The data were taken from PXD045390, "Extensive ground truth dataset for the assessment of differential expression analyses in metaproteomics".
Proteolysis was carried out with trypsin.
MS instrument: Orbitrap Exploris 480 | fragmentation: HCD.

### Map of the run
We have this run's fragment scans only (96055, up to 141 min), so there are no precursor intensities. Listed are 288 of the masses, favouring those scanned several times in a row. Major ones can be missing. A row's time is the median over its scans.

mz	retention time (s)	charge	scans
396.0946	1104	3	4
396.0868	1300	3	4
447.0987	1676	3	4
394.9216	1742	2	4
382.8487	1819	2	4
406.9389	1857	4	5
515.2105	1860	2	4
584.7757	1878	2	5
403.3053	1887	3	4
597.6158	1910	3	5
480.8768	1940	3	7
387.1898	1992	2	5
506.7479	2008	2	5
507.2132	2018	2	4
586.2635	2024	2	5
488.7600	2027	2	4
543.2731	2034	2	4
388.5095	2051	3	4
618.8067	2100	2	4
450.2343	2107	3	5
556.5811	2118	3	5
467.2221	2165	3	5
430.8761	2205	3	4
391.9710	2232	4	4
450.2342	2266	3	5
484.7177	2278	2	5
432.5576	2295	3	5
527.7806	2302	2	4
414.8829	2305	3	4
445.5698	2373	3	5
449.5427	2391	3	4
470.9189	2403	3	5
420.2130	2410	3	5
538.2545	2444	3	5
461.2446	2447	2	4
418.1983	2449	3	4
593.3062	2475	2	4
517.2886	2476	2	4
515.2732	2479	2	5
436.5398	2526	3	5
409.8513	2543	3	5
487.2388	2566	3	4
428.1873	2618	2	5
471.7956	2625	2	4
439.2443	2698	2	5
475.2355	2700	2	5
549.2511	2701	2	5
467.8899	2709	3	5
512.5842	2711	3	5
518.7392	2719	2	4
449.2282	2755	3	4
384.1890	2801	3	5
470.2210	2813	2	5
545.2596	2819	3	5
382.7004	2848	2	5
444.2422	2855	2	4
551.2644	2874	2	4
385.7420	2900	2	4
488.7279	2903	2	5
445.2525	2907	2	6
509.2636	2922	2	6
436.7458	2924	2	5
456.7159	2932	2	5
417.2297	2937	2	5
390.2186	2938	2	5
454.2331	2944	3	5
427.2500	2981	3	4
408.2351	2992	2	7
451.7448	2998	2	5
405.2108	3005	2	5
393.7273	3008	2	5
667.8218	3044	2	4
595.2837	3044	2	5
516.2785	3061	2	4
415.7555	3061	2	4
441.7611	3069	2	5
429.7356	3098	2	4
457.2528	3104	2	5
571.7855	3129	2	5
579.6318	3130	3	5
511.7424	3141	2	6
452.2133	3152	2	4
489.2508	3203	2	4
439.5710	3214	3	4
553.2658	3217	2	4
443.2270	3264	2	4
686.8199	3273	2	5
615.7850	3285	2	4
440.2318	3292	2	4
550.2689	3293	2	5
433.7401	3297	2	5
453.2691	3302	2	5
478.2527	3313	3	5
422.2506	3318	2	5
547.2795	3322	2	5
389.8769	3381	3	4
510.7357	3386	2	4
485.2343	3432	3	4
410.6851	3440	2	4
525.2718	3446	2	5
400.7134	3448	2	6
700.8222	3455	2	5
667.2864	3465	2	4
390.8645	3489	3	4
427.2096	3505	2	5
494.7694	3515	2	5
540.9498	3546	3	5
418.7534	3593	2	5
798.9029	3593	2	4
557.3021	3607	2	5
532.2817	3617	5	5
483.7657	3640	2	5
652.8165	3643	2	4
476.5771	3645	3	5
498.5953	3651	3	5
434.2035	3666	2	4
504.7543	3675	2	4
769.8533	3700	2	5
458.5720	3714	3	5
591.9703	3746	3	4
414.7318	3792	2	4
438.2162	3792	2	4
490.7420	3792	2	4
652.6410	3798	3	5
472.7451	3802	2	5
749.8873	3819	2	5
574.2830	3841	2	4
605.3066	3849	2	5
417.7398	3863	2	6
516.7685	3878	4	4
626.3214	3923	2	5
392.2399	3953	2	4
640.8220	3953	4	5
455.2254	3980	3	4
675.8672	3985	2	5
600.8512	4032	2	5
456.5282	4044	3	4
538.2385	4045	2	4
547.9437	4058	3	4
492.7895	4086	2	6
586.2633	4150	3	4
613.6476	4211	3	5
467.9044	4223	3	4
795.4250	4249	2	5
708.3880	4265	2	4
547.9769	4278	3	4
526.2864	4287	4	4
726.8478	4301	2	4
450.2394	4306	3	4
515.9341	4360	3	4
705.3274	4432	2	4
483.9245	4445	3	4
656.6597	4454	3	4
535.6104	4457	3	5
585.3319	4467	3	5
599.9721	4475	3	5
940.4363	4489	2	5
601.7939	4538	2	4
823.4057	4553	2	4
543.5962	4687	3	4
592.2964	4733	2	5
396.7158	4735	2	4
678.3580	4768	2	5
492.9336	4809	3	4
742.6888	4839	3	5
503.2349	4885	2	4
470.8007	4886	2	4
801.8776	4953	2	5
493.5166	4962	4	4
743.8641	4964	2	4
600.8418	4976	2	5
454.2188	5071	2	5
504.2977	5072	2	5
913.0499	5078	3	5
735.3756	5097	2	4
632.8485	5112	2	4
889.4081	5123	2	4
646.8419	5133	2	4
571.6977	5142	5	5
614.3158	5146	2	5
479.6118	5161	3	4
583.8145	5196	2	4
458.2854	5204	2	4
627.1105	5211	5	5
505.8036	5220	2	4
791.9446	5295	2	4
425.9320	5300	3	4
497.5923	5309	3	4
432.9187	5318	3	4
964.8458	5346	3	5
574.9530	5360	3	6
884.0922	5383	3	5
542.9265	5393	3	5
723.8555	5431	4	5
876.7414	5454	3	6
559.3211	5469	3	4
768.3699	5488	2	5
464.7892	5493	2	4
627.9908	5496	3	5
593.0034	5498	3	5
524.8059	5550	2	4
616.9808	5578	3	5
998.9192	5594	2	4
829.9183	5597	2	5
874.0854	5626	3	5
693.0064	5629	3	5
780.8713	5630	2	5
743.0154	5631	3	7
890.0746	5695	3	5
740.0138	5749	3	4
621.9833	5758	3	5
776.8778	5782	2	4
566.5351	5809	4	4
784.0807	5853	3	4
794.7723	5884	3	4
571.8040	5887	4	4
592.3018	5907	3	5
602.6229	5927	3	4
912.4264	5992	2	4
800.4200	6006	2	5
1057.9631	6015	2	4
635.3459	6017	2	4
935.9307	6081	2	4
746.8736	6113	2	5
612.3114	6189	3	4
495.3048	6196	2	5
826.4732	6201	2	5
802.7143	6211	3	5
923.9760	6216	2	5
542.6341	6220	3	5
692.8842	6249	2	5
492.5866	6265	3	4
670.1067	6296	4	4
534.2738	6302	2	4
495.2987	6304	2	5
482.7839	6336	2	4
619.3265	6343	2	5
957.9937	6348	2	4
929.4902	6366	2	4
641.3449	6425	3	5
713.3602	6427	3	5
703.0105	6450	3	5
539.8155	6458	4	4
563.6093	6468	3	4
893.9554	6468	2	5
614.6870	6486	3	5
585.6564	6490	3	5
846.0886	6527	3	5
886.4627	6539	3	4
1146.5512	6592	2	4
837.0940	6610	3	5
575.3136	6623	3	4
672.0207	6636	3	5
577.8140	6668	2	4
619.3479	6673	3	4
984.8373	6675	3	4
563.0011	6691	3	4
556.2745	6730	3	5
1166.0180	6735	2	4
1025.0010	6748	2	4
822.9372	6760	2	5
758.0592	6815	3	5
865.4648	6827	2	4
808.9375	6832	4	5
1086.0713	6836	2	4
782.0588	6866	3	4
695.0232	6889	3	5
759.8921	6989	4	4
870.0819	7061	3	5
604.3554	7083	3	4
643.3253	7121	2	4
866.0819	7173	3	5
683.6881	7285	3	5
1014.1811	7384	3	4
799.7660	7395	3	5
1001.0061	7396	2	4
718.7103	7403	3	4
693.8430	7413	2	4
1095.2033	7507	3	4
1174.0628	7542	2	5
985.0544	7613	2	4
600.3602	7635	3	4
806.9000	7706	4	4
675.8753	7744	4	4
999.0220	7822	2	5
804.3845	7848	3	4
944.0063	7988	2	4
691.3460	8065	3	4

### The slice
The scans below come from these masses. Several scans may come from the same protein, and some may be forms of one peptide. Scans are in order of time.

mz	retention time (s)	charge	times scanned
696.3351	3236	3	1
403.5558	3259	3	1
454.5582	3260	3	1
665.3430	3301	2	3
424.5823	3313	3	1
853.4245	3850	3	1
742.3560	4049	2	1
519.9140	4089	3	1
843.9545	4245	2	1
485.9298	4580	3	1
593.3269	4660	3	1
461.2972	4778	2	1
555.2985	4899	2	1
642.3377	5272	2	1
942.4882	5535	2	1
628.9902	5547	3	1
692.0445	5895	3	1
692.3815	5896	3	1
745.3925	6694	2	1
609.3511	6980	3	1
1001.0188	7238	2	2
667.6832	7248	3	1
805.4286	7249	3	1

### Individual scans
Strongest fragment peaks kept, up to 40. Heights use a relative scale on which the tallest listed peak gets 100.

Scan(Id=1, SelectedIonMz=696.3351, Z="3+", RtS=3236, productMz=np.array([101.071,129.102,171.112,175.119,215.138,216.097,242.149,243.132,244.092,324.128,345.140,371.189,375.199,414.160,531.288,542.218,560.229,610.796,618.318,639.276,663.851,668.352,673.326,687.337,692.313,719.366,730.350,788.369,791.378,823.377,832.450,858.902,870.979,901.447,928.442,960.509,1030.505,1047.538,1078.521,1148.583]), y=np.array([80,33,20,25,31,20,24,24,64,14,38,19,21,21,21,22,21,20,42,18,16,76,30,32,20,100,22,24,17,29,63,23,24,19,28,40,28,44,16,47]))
Rank 1: IEQAGETETSIHVC[Carbamidomethyl]GNSVR
Confidence: fairly confident
Protein: ATP-binding component of ABC transporter protein (RL0095, Q1MN69, Rhizobium johnstonii)
Marked peaks:
ion	m/z
y1	175.12
y6	692.31
y7	791.38
y8	928.44
y13++	730.35
y15++	823.38
y16++	858.90
b2	243.13
b3	371.19
a2	215.14
imm(Q)	101.07

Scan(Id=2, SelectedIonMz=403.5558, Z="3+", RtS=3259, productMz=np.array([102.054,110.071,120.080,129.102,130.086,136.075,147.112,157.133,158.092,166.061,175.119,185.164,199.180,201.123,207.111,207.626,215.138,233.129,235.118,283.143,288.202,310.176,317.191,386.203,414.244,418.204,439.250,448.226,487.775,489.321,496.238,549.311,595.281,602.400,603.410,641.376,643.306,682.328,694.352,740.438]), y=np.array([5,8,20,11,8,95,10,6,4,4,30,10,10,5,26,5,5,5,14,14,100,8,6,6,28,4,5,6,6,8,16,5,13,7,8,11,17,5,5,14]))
Rank 1: YAPHVNLPAAR
Confidence: confident
Protein: Peptidoglycan biosynthesis/penicillin binding protein (pbpF, Q1MJH0, Rhizobium johnstonii)
Marked peaks:
ion	m/z
y1	175.12
y3	317.19
y4	414.24
y4++	207.63
y6	641.38
y7	740.44
y8++	439.25
y9++	487.78
b6	682.33
y1-NH3	158.09
a2	207.11
int. PH	235.12
int. PHVN	448.23
imm(H)	110.07
imm(Y)	136.08

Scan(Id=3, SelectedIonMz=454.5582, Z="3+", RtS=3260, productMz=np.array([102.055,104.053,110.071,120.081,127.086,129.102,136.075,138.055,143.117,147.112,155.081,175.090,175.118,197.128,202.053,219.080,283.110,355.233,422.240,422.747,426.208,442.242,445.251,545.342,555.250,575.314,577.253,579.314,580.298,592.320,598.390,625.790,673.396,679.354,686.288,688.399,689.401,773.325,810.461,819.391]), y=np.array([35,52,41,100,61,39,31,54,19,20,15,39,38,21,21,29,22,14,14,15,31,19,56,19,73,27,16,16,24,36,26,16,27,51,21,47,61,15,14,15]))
Rank 1: AMDYAHQGVTLR
Confidence: fairly confident
Protein: Peptidoglycan biosynthesis/penicillin binding protein (pbpF, Q1MJH0, Rhizobium johnstonii)
Marked peaks:
ion	m/z
y1	175.12
y5	545.34
y6	673.40
y7	810.46
y10++	580.30
a2	175.09
imm(M)	104.05
imm(H)	110.07
imm(Y)	136.08
Further peaks fit a co-eluting peptide: RGPDEMSFGNVR (3+, m/z 455.55): b4 426.21, y4 445.25, b5 555.25, y5 592.32, y6 679.35, b7 773.33

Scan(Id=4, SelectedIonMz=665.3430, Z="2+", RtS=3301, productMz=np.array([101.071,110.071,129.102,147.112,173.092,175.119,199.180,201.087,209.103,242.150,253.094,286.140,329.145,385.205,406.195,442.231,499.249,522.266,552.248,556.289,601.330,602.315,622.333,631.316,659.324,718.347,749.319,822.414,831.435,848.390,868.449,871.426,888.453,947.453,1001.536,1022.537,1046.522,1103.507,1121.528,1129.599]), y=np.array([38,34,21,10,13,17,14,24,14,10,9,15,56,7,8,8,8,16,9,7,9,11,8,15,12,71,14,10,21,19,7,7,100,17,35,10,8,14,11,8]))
Rank 1: AEQLGISNAEAAR
Confidence: confident
Protein: XRE family transcriptional regulator (EHI47_12095, A0A444I377, Rhizobium leguminosarum)
Marked peaks:
ion	m/z
y1	175.12
y6	631.32
y7	718.35
y8	831.44
y9	888.45
y10	1001.54
y11	1129.60
b2	201.09
b3	329.15
b4	442.23
b5	499.25
y9-NH3	871.43
a2	173.09
int. QL	242.15
imm(Q)	101.07

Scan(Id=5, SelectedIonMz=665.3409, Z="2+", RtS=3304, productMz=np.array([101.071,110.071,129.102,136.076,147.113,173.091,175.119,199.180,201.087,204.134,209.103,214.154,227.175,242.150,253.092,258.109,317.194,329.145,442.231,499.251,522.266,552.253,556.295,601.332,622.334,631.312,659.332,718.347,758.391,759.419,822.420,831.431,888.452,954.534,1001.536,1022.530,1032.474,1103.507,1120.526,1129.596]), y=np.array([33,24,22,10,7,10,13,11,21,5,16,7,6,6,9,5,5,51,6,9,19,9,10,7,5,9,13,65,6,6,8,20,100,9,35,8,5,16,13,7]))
Same precursor as scan 4 and at about the same time. Recurring here: that scan's b5, y1, y6, y7, y8, y9, y10 and y11.
Rank 1: AEQLGISNAEAAR
Confidence: confident
Protein: XRE family transcriptional regulator (EHI47_12095, A0A444I377, Rhizobium leguminosarum)
Marked peaks:
ion	m/z
y1	175.12
y3	317.19
y6	631.31
y7	718.35
y8	831.43
y9	888.45
y10	1001.54
y11	1129.60
b2	201.09
b3	329.15
b4	442.23
b5	499.25
y11-H2O++	556.30
a2	173.09
int. QL-CO	214.15
int. QL	242.15
int. EQ	258.11
imm(Q)	101.07

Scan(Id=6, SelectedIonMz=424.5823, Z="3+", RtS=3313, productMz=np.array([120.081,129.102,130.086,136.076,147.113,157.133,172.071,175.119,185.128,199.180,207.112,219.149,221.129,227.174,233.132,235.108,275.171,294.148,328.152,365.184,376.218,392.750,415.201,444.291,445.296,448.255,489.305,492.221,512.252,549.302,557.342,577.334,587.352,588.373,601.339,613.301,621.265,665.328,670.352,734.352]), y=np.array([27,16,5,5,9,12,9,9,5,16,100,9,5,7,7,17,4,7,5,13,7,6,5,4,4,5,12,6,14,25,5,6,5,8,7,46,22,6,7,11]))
Rank 1: KAALDNGILTAGK
Confidence: fairly confident
Protein: Peptidoglycan biosynthesis/penicillin binding protein (pbpF, Q1MJH0, Rhizobium johnstonii)
Marked peaks:
ion	m/z
y1	147.11
y3	275.17
y4	376.22
y5	489.31
b7	670.35
y1-H2O	129.10
y1-NH3	130.09

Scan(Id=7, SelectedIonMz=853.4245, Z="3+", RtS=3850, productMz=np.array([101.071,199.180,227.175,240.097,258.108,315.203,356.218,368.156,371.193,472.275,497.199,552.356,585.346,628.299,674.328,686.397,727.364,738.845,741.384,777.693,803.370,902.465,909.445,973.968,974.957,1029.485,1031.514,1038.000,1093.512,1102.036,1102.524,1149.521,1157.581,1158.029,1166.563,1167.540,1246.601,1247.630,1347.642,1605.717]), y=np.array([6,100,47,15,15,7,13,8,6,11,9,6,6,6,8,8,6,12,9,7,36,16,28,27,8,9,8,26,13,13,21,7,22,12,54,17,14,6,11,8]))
Rank 1: LIEQQELVEETGGTESETGGRPAK
Confidence: confident
Protein: NrtR DNA-binding winged helix domain-containing protein (BMW22_33965, A0A1L3ZLT7, Rhizobium leguminosarum)
Marked peaks:
ion	m/z
y3	315.20
y6	585.35
y7	686.40
y9	902.47
y10	1031.51
y13	1246.60
y14	1347.64
y14++	674.33
y15++	738.85
y16	1605.72
y16++	803.37
y18++	909.45
y19++	973.97
y20++	1038.00
y21++	1102.04
y22++	1166.56
b2	227.18
b3	356.22
b6	741.38
y20-NH3++	1029.49
y21-NH3++	1093.51
y22-NH3++	1158.03
a2	199.18
int. EQ-H2O	240.10
int. EQ	258.11
int. IEQ	371.19
imm(Q)	101.07

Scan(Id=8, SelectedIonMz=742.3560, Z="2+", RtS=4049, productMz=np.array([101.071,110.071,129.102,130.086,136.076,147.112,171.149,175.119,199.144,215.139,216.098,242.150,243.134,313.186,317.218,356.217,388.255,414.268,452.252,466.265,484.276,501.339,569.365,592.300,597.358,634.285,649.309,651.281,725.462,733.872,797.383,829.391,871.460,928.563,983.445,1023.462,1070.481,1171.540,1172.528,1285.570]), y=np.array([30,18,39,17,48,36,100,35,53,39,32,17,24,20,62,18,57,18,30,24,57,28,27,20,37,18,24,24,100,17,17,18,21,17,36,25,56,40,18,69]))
Rank 1: VVNTSDADMVAAYK
Confidence: confident
Protein: Transport protein (pRL90288, Q1M8F4, Rhizobium johnstonii)
Marked peaks:
ion	m/z
y1	147.11
y4	452.25
y7	797.38
y9	983.45
y10	1070.48
y12	1285.57
b2	199.14
b3	313.19
y1-H2O	129.10
y1-NH3	130.09
y12-H2O++	634.29
a2	171.15
int. VAA	242.15
imm(Y)	136.08

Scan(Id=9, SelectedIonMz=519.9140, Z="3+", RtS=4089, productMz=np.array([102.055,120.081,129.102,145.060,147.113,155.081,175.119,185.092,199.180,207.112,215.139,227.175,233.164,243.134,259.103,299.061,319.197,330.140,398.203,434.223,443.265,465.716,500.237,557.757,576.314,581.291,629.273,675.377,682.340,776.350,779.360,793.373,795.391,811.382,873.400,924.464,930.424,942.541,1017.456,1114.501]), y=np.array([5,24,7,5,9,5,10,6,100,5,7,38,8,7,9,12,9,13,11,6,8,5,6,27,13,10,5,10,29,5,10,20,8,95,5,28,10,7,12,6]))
Rank 1: SGNALPSGPFEMGHR via the M+1 peak
Confidence: fairly confident
Marked peaks:
ion	m/z
y1	175.12
y4	500.24
y6	776.35
y7	873.40
y8	930.42
y8++	465.72
y9	1017.46
y10	1114.50
y10++	557.76
b2	145.06
b3	259.10
b4	330.14
imm(E)	102.06
imm(F)	120.08
Further peaks fit a co-eluting peptide: LLETFDTAK (2+, m/z 519.28): y1 147.11, b2 227.18, y3 319.20, y4 434.22, y5 581.29, y6 682.34, y7 811.38, y8 924.46

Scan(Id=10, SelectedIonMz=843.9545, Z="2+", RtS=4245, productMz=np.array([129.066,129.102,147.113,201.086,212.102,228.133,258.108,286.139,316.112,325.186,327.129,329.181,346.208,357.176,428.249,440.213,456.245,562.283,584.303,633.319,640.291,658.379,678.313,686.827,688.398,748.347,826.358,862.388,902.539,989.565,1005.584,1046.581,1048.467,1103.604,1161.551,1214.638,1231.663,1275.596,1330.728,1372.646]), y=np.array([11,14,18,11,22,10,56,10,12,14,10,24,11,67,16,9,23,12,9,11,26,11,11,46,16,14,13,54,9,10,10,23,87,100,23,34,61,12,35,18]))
Rank 1: AGEVVQGGSTLTQQLAK
Confidence: fairly confident
Protein: Peptidoglycan biosynthesis/penicillin binding protein (pbpF, Q1MJH0, Rhizobium johnstonii)
Marked peaks:
ion	m/z
y1	147.11
y6	688.40
y9	989.57
y10	1046.58
y11	1103.60
y12	1231.66
y13	1330.73
b2	129.07
b3	258.11
b4	357.18
b5	456.25
b6	584.30
y1-H2O	129.10
y12-NH3	1214.64
a4	329.18
a5	428.25
int. VQ	228.13
int. GEV	286.14
Further peaks fit a co-eluting peptide: AEDPNLWNDASEAQK (2+, m/z 844.38): b2 201.09, b3 316.11, y3 346.21, y5 562.28, y6 633.32, b6 640.29, y7 748.35, y8 862.39, y9 1048.47, y10 1161.55, y11 1275.60, y12 1372.65

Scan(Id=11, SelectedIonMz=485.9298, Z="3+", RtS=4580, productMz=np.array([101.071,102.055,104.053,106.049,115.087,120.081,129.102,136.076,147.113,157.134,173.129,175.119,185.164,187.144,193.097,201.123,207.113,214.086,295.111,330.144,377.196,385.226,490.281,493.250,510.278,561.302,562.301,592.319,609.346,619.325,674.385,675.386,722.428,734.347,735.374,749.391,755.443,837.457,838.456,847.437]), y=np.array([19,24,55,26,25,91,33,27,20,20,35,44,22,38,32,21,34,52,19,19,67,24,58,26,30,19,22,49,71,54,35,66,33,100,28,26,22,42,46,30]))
Rank 1: QGRPAVLDEIMAR
Confidence: confident
Protein: NrtR DNA-binding winged helix domain-containing protein (BMW22_33965, A0A1L3ZLT7, Rhizobium leguminosarum)
Marked peaks:
ion	m/z
y1	175.12
y3	377.20
y4	490.28
y5	619.33
y6	734.35
y7	847.44
b5	510.28
b6	609.35
b7	722.43
b8	837.46
b5-NH3	493.25
b6-NH3	592.32
a1	101.07
imm(E)	102.06
imm(M)	104.05
b8 M+1	838.46

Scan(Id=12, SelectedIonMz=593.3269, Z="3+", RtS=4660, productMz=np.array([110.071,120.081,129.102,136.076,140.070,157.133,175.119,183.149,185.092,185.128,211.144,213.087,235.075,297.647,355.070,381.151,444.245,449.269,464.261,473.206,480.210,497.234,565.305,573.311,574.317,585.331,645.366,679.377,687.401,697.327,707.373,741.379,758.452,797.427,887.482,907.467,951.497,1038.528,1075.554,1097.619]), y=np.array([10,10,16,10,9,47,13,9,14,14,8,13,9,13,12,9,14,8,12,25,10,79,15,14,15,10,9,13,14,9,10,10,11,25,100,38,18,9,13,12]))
Rank 1: AIPGVENPLPSEKDLAK
Confidence: tentative
Protein: Peptidoglycan biosynthesis/penicillin binding protein (pbpF, Q1MJH0, Rhizobium johnstonii), if the peptide is right
Marked peaks:
ion	m/z
y8	887.48
y8++	444.25
y10	1097.62
y15++	797.43
b2	185.13
y1-H2O	129.10
a2	157.13
int. PGVEN	497.23

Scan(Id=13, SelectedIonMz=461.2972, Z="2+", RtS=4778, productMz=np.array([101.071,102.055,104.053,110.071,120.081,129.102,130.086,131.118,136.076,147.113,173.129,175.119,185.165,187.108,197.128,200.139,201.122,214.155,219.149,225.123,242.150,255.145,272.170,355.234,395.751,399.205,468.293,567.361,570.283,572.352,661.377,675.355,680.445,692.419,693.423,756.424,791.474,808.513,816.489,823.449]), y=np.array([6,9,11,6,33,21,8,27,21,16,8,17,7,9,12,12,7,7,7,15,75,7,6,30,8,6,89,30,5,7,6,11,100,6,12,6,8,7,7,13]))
Rank 1: IQLVPVPR
Confidence: confident
Protein: LysR family transcription regulator protein (RL0774, Q1ML85, Rhizobium johnstonii)
Marked peaks:
ion	m/z
y1	175.12
y2	272.17
y4	468.29
y5	567.36
y6	680.45
b2	242.15
b3	355.23
y2-NH3	255.15
y7-NH3	791.47
b2-NH3	225.12
a2	214.16
int. VP	197.13
imm(Q)	101.07

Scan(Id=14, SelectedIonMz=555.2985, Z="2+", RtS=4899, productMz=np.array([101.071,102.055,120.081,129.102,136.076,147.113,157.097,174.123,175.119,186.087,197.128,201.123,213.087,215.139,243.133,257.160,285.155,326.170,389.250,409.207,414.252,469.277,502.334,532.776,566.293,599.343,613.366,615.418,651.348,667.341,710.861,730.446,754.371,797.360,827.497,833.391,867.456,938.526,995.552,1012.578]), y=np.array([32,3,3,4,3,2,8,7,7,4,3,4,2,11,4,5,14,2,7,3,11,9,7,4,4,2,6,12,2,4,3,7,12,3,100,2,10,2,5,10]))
Rank 1: EILSTYLDR
Confidence: confident
Protein: Peptidoglycan biosynthesis/penicillin binding protein (pbpF, Q1MJH0, Rhizobium johnstonii)
Marked peaks:
ion	m/z
y1	175.12
y4	566.29
y5	667.34
y6	754.37
y7	867.46
b2	243.13
a1	102.06
a2	215.14
imm(Y)	136.08

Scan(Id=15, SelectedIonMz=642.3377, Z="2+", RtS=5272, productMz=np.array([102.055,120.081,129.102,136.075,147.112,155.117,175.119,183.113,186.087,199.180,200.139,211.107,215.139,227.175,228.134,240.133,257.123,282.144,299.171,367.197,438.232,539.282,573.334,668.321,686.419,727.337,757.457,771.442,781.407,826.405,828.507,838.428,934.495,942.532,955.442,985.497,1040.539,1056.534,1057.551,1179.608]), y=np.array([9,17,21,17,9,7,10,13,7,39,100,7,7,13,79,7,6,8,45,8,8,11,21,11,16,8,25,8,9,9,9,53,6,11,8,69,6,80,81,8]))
Rank 1: NLAFGLETAGYK
Confidence: confident
Protein: ATP-binding component of ABC transporter protein (RL0095, Q1MN69, Rhizobium johnstonii)
Marked peaks:
ion	m/z
y1	147.11
y3	367.20
y4	438.23
y5	539.28
y6	668.32
y7	781.41
y8	838.43
y9	985.50
y10	1056.53
b2	228.13
b3	299.17
y1-H2O	129.10
b2-NH3	211.11
b3-NH3	282.14
a2	200.14
imm(E)	102.06
imm(F)	120.08
imm(Y)	136.08
Further peaks fit a co-eluting peptide: IIDNAALGLEVR (2+, m/z 642.37): y1 175.12, b2 227.18, y5 573.33, y6 686.42, y7 757.46, y9 942.53

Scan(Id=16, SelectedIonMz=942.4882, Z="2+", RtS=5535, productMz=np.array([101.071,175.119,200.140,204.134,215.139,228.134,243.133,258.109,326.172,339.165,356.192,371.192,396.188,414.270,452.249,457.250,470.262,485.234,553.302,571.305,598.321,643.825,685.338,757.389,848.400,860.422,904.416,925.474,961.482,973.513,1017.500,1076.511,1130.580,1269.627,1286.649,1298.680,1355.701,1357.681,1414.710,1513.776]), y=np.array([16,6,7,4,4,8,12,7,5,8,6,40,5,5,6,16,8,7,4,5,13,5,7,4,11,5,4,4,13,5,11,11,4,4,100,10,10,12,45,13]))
Rank 1: IEQVGAPLDLYNNPANR
Confidence: confident
Protein: ATP-binding component of ABC transporter protein (RL0095, Q1MN69, Rhizobium johnstonii)
Marked peaks:
ion	m/z
y1	175.12
y4	457.25
y6	685.34
y7	848.40
y8	961.48
y9	1076.51
y11	1286.65
y11++	643.83
y12	1357.68
y13	1414.71
y14	1513.78
y14++	757.39
b2	243.13
b3	371.19
b4	470.26
b6	598.32
y11-NH3	1269.63
b4-H2O	452.25
a2	215.14
int. QV-CO	200.14
int. QV	228.13
int. EQ	258.11
int. PLD	326.17
int. QVGA	356.19
imm(Q)	101.07
Further peaks fit a co-eluting peptide: VDTNTGPAILM[Oxidation]DNNPLGK (2+, m/z 943.48): y2 204.13, y4 414.27, y8 904.42, y9 1017.50, y10 1130.58, y12 1298.68, y13 1355.70

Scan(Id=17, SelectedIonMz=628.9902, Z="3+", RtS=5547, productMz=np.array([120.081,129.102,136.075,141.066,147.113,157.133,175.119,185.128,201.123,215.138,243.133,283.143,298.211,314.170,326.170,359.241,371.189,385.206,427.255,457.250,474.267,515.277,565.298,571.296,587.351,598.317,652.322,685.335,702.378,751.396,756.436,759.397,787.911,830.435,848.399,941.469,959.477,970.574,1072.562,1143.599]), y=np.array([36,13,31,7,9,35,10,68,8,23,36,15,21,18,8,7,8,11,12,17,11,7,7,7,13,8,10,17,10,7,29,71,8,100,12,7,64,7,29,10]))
Rank 1: IEQVGAPLDLYNNPANR via the M+1 peak
Confidence: confident
Protein: ATP-binding component of ABC transporter protein (RL0095, Q1MN69, Rhizobium johnstonii)
Marked peaks:
ion	m/z
y1	175.12
y4	457.25
y5	571.30
y6	685.34
y7	848.40
b2	243.13
b3	371.19
b6	598.32
a2	215.14
int. PLD	326.17
imm(Y)	136.08

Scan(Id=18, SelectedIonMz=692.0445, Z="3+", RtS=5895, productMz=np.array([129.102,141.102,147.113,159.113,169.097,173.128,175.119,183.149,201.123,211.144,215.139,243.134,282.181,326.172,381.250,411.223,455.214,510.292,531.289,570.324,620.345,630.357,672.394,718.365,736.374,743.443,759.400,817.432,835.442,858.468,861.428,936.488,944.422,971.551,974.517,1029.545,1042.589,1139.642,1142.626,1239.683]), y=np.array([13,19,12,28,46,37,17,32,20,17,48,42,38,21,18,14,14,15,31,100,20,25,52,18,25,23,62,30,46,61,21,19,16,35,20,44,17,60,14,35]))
Rank 1: GVIHQNSVPIDELPDSLIK
Confidence: fairly confident
Protein: Peptidoglycan biosynthesis/penicillin binding protein (pbpF, Q1MJH0, Rhizobium johnstonii)
Marked peaks:
ion	m/z
y1	147.11
y6	672.39
y9	1029.55
y10	1142.63
y11	1239.68
y11++	620.35
b7	736.37
b8	835.44
b7-H2O	718.37
b8-H2O	817.43
a2	129.10
int. PID	326.17
int. PIDE	455.21
Further peaks fit a co-eluting peptide: IEPALVEVGLADR (2+, m/z 691.39): y1 175.12, b2 243.13, b4 411.22, y5 531.29, y6 630.36, y7 759.40, y8 858.47, y9 971.55, y10 1042.59, y11 1139.64

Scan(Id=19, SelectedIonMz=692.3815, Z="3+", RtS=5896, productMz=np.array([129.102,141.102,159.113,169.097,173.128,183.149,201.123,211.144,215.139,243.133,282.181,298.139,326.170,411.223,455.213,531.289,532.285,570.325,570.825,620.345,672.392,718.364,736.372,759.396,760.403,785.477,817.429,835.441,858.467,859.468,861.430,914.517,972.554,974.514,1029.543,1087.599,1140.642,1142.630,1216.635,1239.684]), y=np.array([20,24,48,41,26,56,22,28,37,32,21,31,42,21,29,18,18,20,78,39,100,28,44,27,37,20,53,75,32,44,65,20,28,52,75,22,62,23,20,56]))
Rank 1: GVIHQNSVPIDELPDSLIK via the M+1 peak
Confidence: fairly confident
Protein: Peptidoglycan biosynthesis/penicillin binding protein (pbpF, Q1MJH0, Rhizobium johnstonii)
Marked peaks:
ion	m/z
y6	672.39
y7	785.48
y8	914.52
y9	1029.54
y10	1142.63
y11	1239.68
y11++	620.35
b7	736.37
b8	835.44
b7-H2O	718.36
b8-H2O	817.43
a2	129.10
int. PID	326.17
int. PIDE	455.21

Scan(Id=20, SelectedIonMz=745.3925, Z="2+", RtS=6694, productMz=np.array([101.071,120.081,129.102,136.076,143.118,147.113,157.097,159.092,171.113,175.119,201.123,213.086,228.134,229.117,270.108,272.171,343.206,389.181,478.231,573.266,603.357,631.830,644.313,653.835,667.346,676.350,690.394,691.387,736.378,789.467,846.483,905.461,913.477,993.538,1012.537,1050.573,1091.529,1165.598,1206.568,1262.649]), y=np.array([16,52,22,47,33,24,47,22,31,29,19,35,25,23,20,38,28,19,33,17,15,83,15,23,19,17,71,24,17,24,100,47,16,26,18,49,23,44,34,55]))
Rank 1: VGAPDGFGVSFLAPR
Confidence: confident
Protein: LysR family transcription regulator protein (RL0774, Q1ML85, Rhizobium johnstonii)
Marked peaks:
ion	m/z
y1	175.12
y2	272.17
y3	343.21
y5	603.36
y6	690.39
y7	789.47
y8	846.48
y9	993.54
y10	1050.57
y11	1165.60
y12	1262.65
y12++	631.83
y13++	667.35
b2	157.10
b3	228.13
a2	129.10
p-H2O++	736.38
int. PD	213.09
int. PDG	270.11
int. PDGFGV	573.27
imm(F)	120.08

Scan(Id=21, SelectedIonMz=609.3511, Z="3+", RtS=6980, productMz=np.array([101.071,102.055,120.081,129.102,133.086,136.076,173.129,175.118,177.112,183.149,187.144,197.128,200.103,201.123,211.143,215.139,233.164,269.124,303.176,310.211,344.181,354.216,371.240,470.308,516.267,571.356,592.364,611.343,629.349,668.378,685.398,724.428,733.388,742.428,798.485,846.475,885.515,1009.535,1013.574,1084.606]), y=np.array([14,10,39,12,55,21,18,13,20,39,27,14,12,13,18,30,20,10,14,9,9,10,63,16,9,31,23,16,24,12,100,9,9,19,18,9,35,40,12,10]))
Rank 1: ITLETAIAQSINTVPVR
Confidence: confident
Protein: Peptidoglycan biosynthesis/penicillin binding protein (pbpF, Q1MJH0, Rhizobium johnstonii)
Marked peaks:
ion	m/z
y1	175.12
y3	371.24
y4	470.31
y5	571.36
y6	685.40
y7	798.49
y8	885.52
y9	1013.57
y10	1084.61
b2	215.14
b6	629.35
b7	742.43
y3-NH3	354.22
y6-NH3	668.38
b2-H2O	197.13
b3-H2O	310.21
b6-H2O	611.34
b7-H2O	724.43
a2	187.14
int. SI-CO	173.13
int. AQ	200.10
int. SI	201.12
int. TLE	344.18
imm(Q)	101.07
imm(E)	102.06

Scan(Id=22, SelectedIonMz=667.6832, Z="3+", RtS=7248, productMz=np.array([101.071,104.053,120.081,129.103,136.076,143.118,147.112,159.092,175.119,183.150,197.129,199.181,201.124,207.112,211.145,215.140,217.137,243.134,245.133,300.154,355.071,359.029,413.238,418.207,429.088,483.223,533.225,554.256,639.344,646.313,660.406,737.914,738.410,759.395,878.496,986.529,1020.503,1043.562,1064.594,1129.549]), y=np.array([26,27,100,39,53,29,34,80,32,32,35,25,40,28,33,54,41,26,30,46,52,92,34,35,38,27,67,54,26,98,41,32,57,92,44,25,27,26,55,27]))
Rank 1: MIAGLEEITGGGLLLDNER
Confidence: confident
Protein: ATP-binding component of ABC transporter protein (RL0095, Q1MN69, Rhizobium johnstonii)
Marked peaks:
ion	m/z
y1	175.12
y3	418.21
y4	533.23
y5	646.31
y6	759.40
y9	986.53
y10	1043.56
b2	245.13
b12	1129.55
a2	217.14
int. GLE	300.15
imm(M)	104.05

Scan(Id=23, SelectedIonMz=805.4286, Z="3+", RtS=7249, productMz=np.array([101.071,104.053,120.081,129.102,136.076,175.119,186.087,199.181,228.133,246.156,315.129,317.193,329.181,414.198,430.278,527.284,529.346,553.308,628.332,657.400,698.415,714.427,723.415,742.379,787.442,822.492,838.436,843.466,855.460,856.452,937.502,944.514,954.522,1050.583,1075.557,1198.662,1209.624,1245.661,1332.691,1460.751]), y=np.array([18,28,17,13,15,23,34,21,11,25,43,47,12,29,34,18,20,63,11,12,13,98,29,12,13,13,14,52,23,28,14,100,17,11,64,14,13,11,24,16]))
Rank 1: ANEVLTNLVQSGLMTEGQVIAAR
Confidence: confident
Protein: Peptidoglycan biosynthesis/penicillin binding protein (pbpF, Q1MJH0, Rhizobium johnstonii)
Marked peaks:
ion	m/z
y1	175.12
y2	246.16
y3	317.19
y4	430.28
y5	529.35
y6	657.40
y7	714.43
y8	843.47
y9	944.51
y10	1075.56
y12	1245.66
y13	1332.69
y14	1460.75
y20++	1050.58
b2	186.09
b3	315.13
b4	414.20
b5	527.28
b6	628.33
b7	742.38
b8	855.46
b9	954.52
b8-NH3	838.44
b9-NH3	937.50
b12-NH3	1209.62
int. NL	228.13
int. LTN	329.18
imm(Q)	101.07
imm(M)	104.05

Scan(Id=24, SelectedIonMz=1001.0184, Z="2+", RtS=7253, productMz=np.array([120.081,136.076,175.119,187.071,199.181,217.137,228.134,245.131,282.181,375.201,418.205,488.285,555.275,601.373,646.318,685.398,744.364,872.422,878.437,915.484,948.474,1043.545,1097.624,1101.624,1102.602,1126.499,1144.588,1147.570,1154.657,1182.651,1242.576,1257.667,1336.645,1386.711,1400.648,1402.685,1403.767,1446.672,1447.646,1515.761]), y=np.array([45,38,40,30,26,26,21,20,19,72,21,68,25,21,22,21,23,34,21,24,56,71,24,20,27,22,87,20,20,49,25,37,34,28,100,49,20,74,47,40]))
Same neutral mass as scan 22, in a different charge state and at about the same time. Recurring here: that scan's b2, y1, y3, y5 and y10.
Rank 1: MIAGLEEITGGGLLLDNER
Confidence: confident
Protein: ATP-binding component of ABC transporter protein (RL0095, Q1MN69, Rhizobium johnstonii)
Marked peaks:
ion	m/z
y1	175.12
y3	418.21
y5	646.32
y10	1043.55
y11	1144.59
y12	1257.67
y13	1386.71
y14	1515.76
b2	245.13
b7	744.36
a2	217.14
int. GGL	228.13

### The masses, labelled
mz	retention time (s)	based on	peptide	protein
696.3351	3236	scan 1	IEQAGETETSIHVC[Carbamidomethyl]GNSVR	ATP-binding component of ABC transporter protein (Q1MN69)
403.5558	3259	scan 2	YAPHVNLPAAR	pbpF
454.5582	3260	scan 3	AMDYAHQGVTLR	pbpF
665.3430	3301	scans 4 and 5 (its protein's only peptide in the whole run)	AEQLGISNAEAAR	XRE family transcriptional regulator (A0A444I377) (rests on one peptide)
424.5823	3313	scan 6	KAALDNGILTAGK	pbpF
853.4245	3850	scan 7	LIEQQELVEETGGTESETGGRPAK	NrtR DNA-binding winged helix domain-containing protein (A0A1L3ZLT7)
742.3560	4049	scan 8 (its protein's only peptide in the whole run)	VVNTSDADMVAAYK	Transport protein (Q1M8F4) (rests on one peptide)
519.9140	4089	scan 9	SGNALPSGPFEMGHR via the M+1 peak	-
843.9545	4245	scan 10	AGEVVQGGSTLTQQLAK	pbpF
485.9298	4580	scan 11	QGRPAVLDEIMAR	NrtR DNA-binding winged helix domain-containing protein (A0A1L3ZLT7)
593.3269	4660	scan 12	AIPGVENPLPSEKDLAK (uncertain)	pbpF, if the peptide is right
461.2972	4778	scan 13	IQLVPVPR	LysR family transcription regulator protein (Q1ML85)
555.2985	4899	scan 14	EILSTYLDR	pbpF
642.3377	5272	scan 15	NLAFGLETAGYK	ATP-binding component of ABC transporter protein (Q1MN69)
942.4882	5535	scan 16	IEQVGAPLDLYNNPANR	ATP-binding component of ABC transporter protein (Q1MN69)
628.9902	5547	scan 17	IEQVGAPLDLYNNPANR via the M+1 peak	ATP-binding component of ABC transporter protein (Q1MN69)
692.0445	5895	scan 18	GVIHQNSVPIDELPDSLIK	pbpF
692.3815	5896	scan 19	GVIHQNSVPIDELPDSLIK via the M+1 peak	pbpF
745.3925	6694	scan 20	VGAPDGFGVSFLAPR	LysR family transcription regulator protein (Q1ML85)
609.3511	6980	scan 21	ITLETAIAQSINTVPVR	pbpF
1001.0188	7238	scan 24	MIAGLEEITGGGLLLDNER	ATP-binding component of ABC transporter protein (Q1MN69)
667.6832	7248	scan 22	MIAGLEEITGGGLLLDNER	ATP-binding component of ABC transporter protein (Q1MN69)
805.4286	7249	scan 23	ANEVLTNLVQSGLMTEGQVIAAR	pbpF

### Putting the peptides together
- Scans 1, 15, 16, 17, 22 and 24: 4 peptides of ATP-binding component of ABC transporter protein (RL0095, Q1MN69, Rhizobium johnstonii). These scans cover residues 49-67, 96-107, 213-229 and 247-265 of its 358 residues.
- Scans 2, 3, 6, 10, 14, 18, 19, 21 and 23: 8 peptides of Peptidoglycan biosynthesis/penicillin binding protein (pbpF, Q1MJH0, Rhizobium johnstonii). These scans cover residues 63-81, 112-128, 159-167, 210-220, 223-245, 398-414, 523-535 and 584-595 of its 661 residues. Scan 12 may belong here too.
- Scans 7 and 11: 2 peptides of NrtR DNA-binding winged helix domain-containing protein (BMW22_33965, A0A1L3ZLT7, Rhizobium leguminosarum). These scans cover residues 109-121 and 242-265 of its 289 residues.
- Scans 13 and 20: 2 peptides of LysR family transcription regulator protein (RL0774, Q1ML85, Rhizobium johnstonii). These scans cover residues 95-109 and 122-129 of its 293 residues.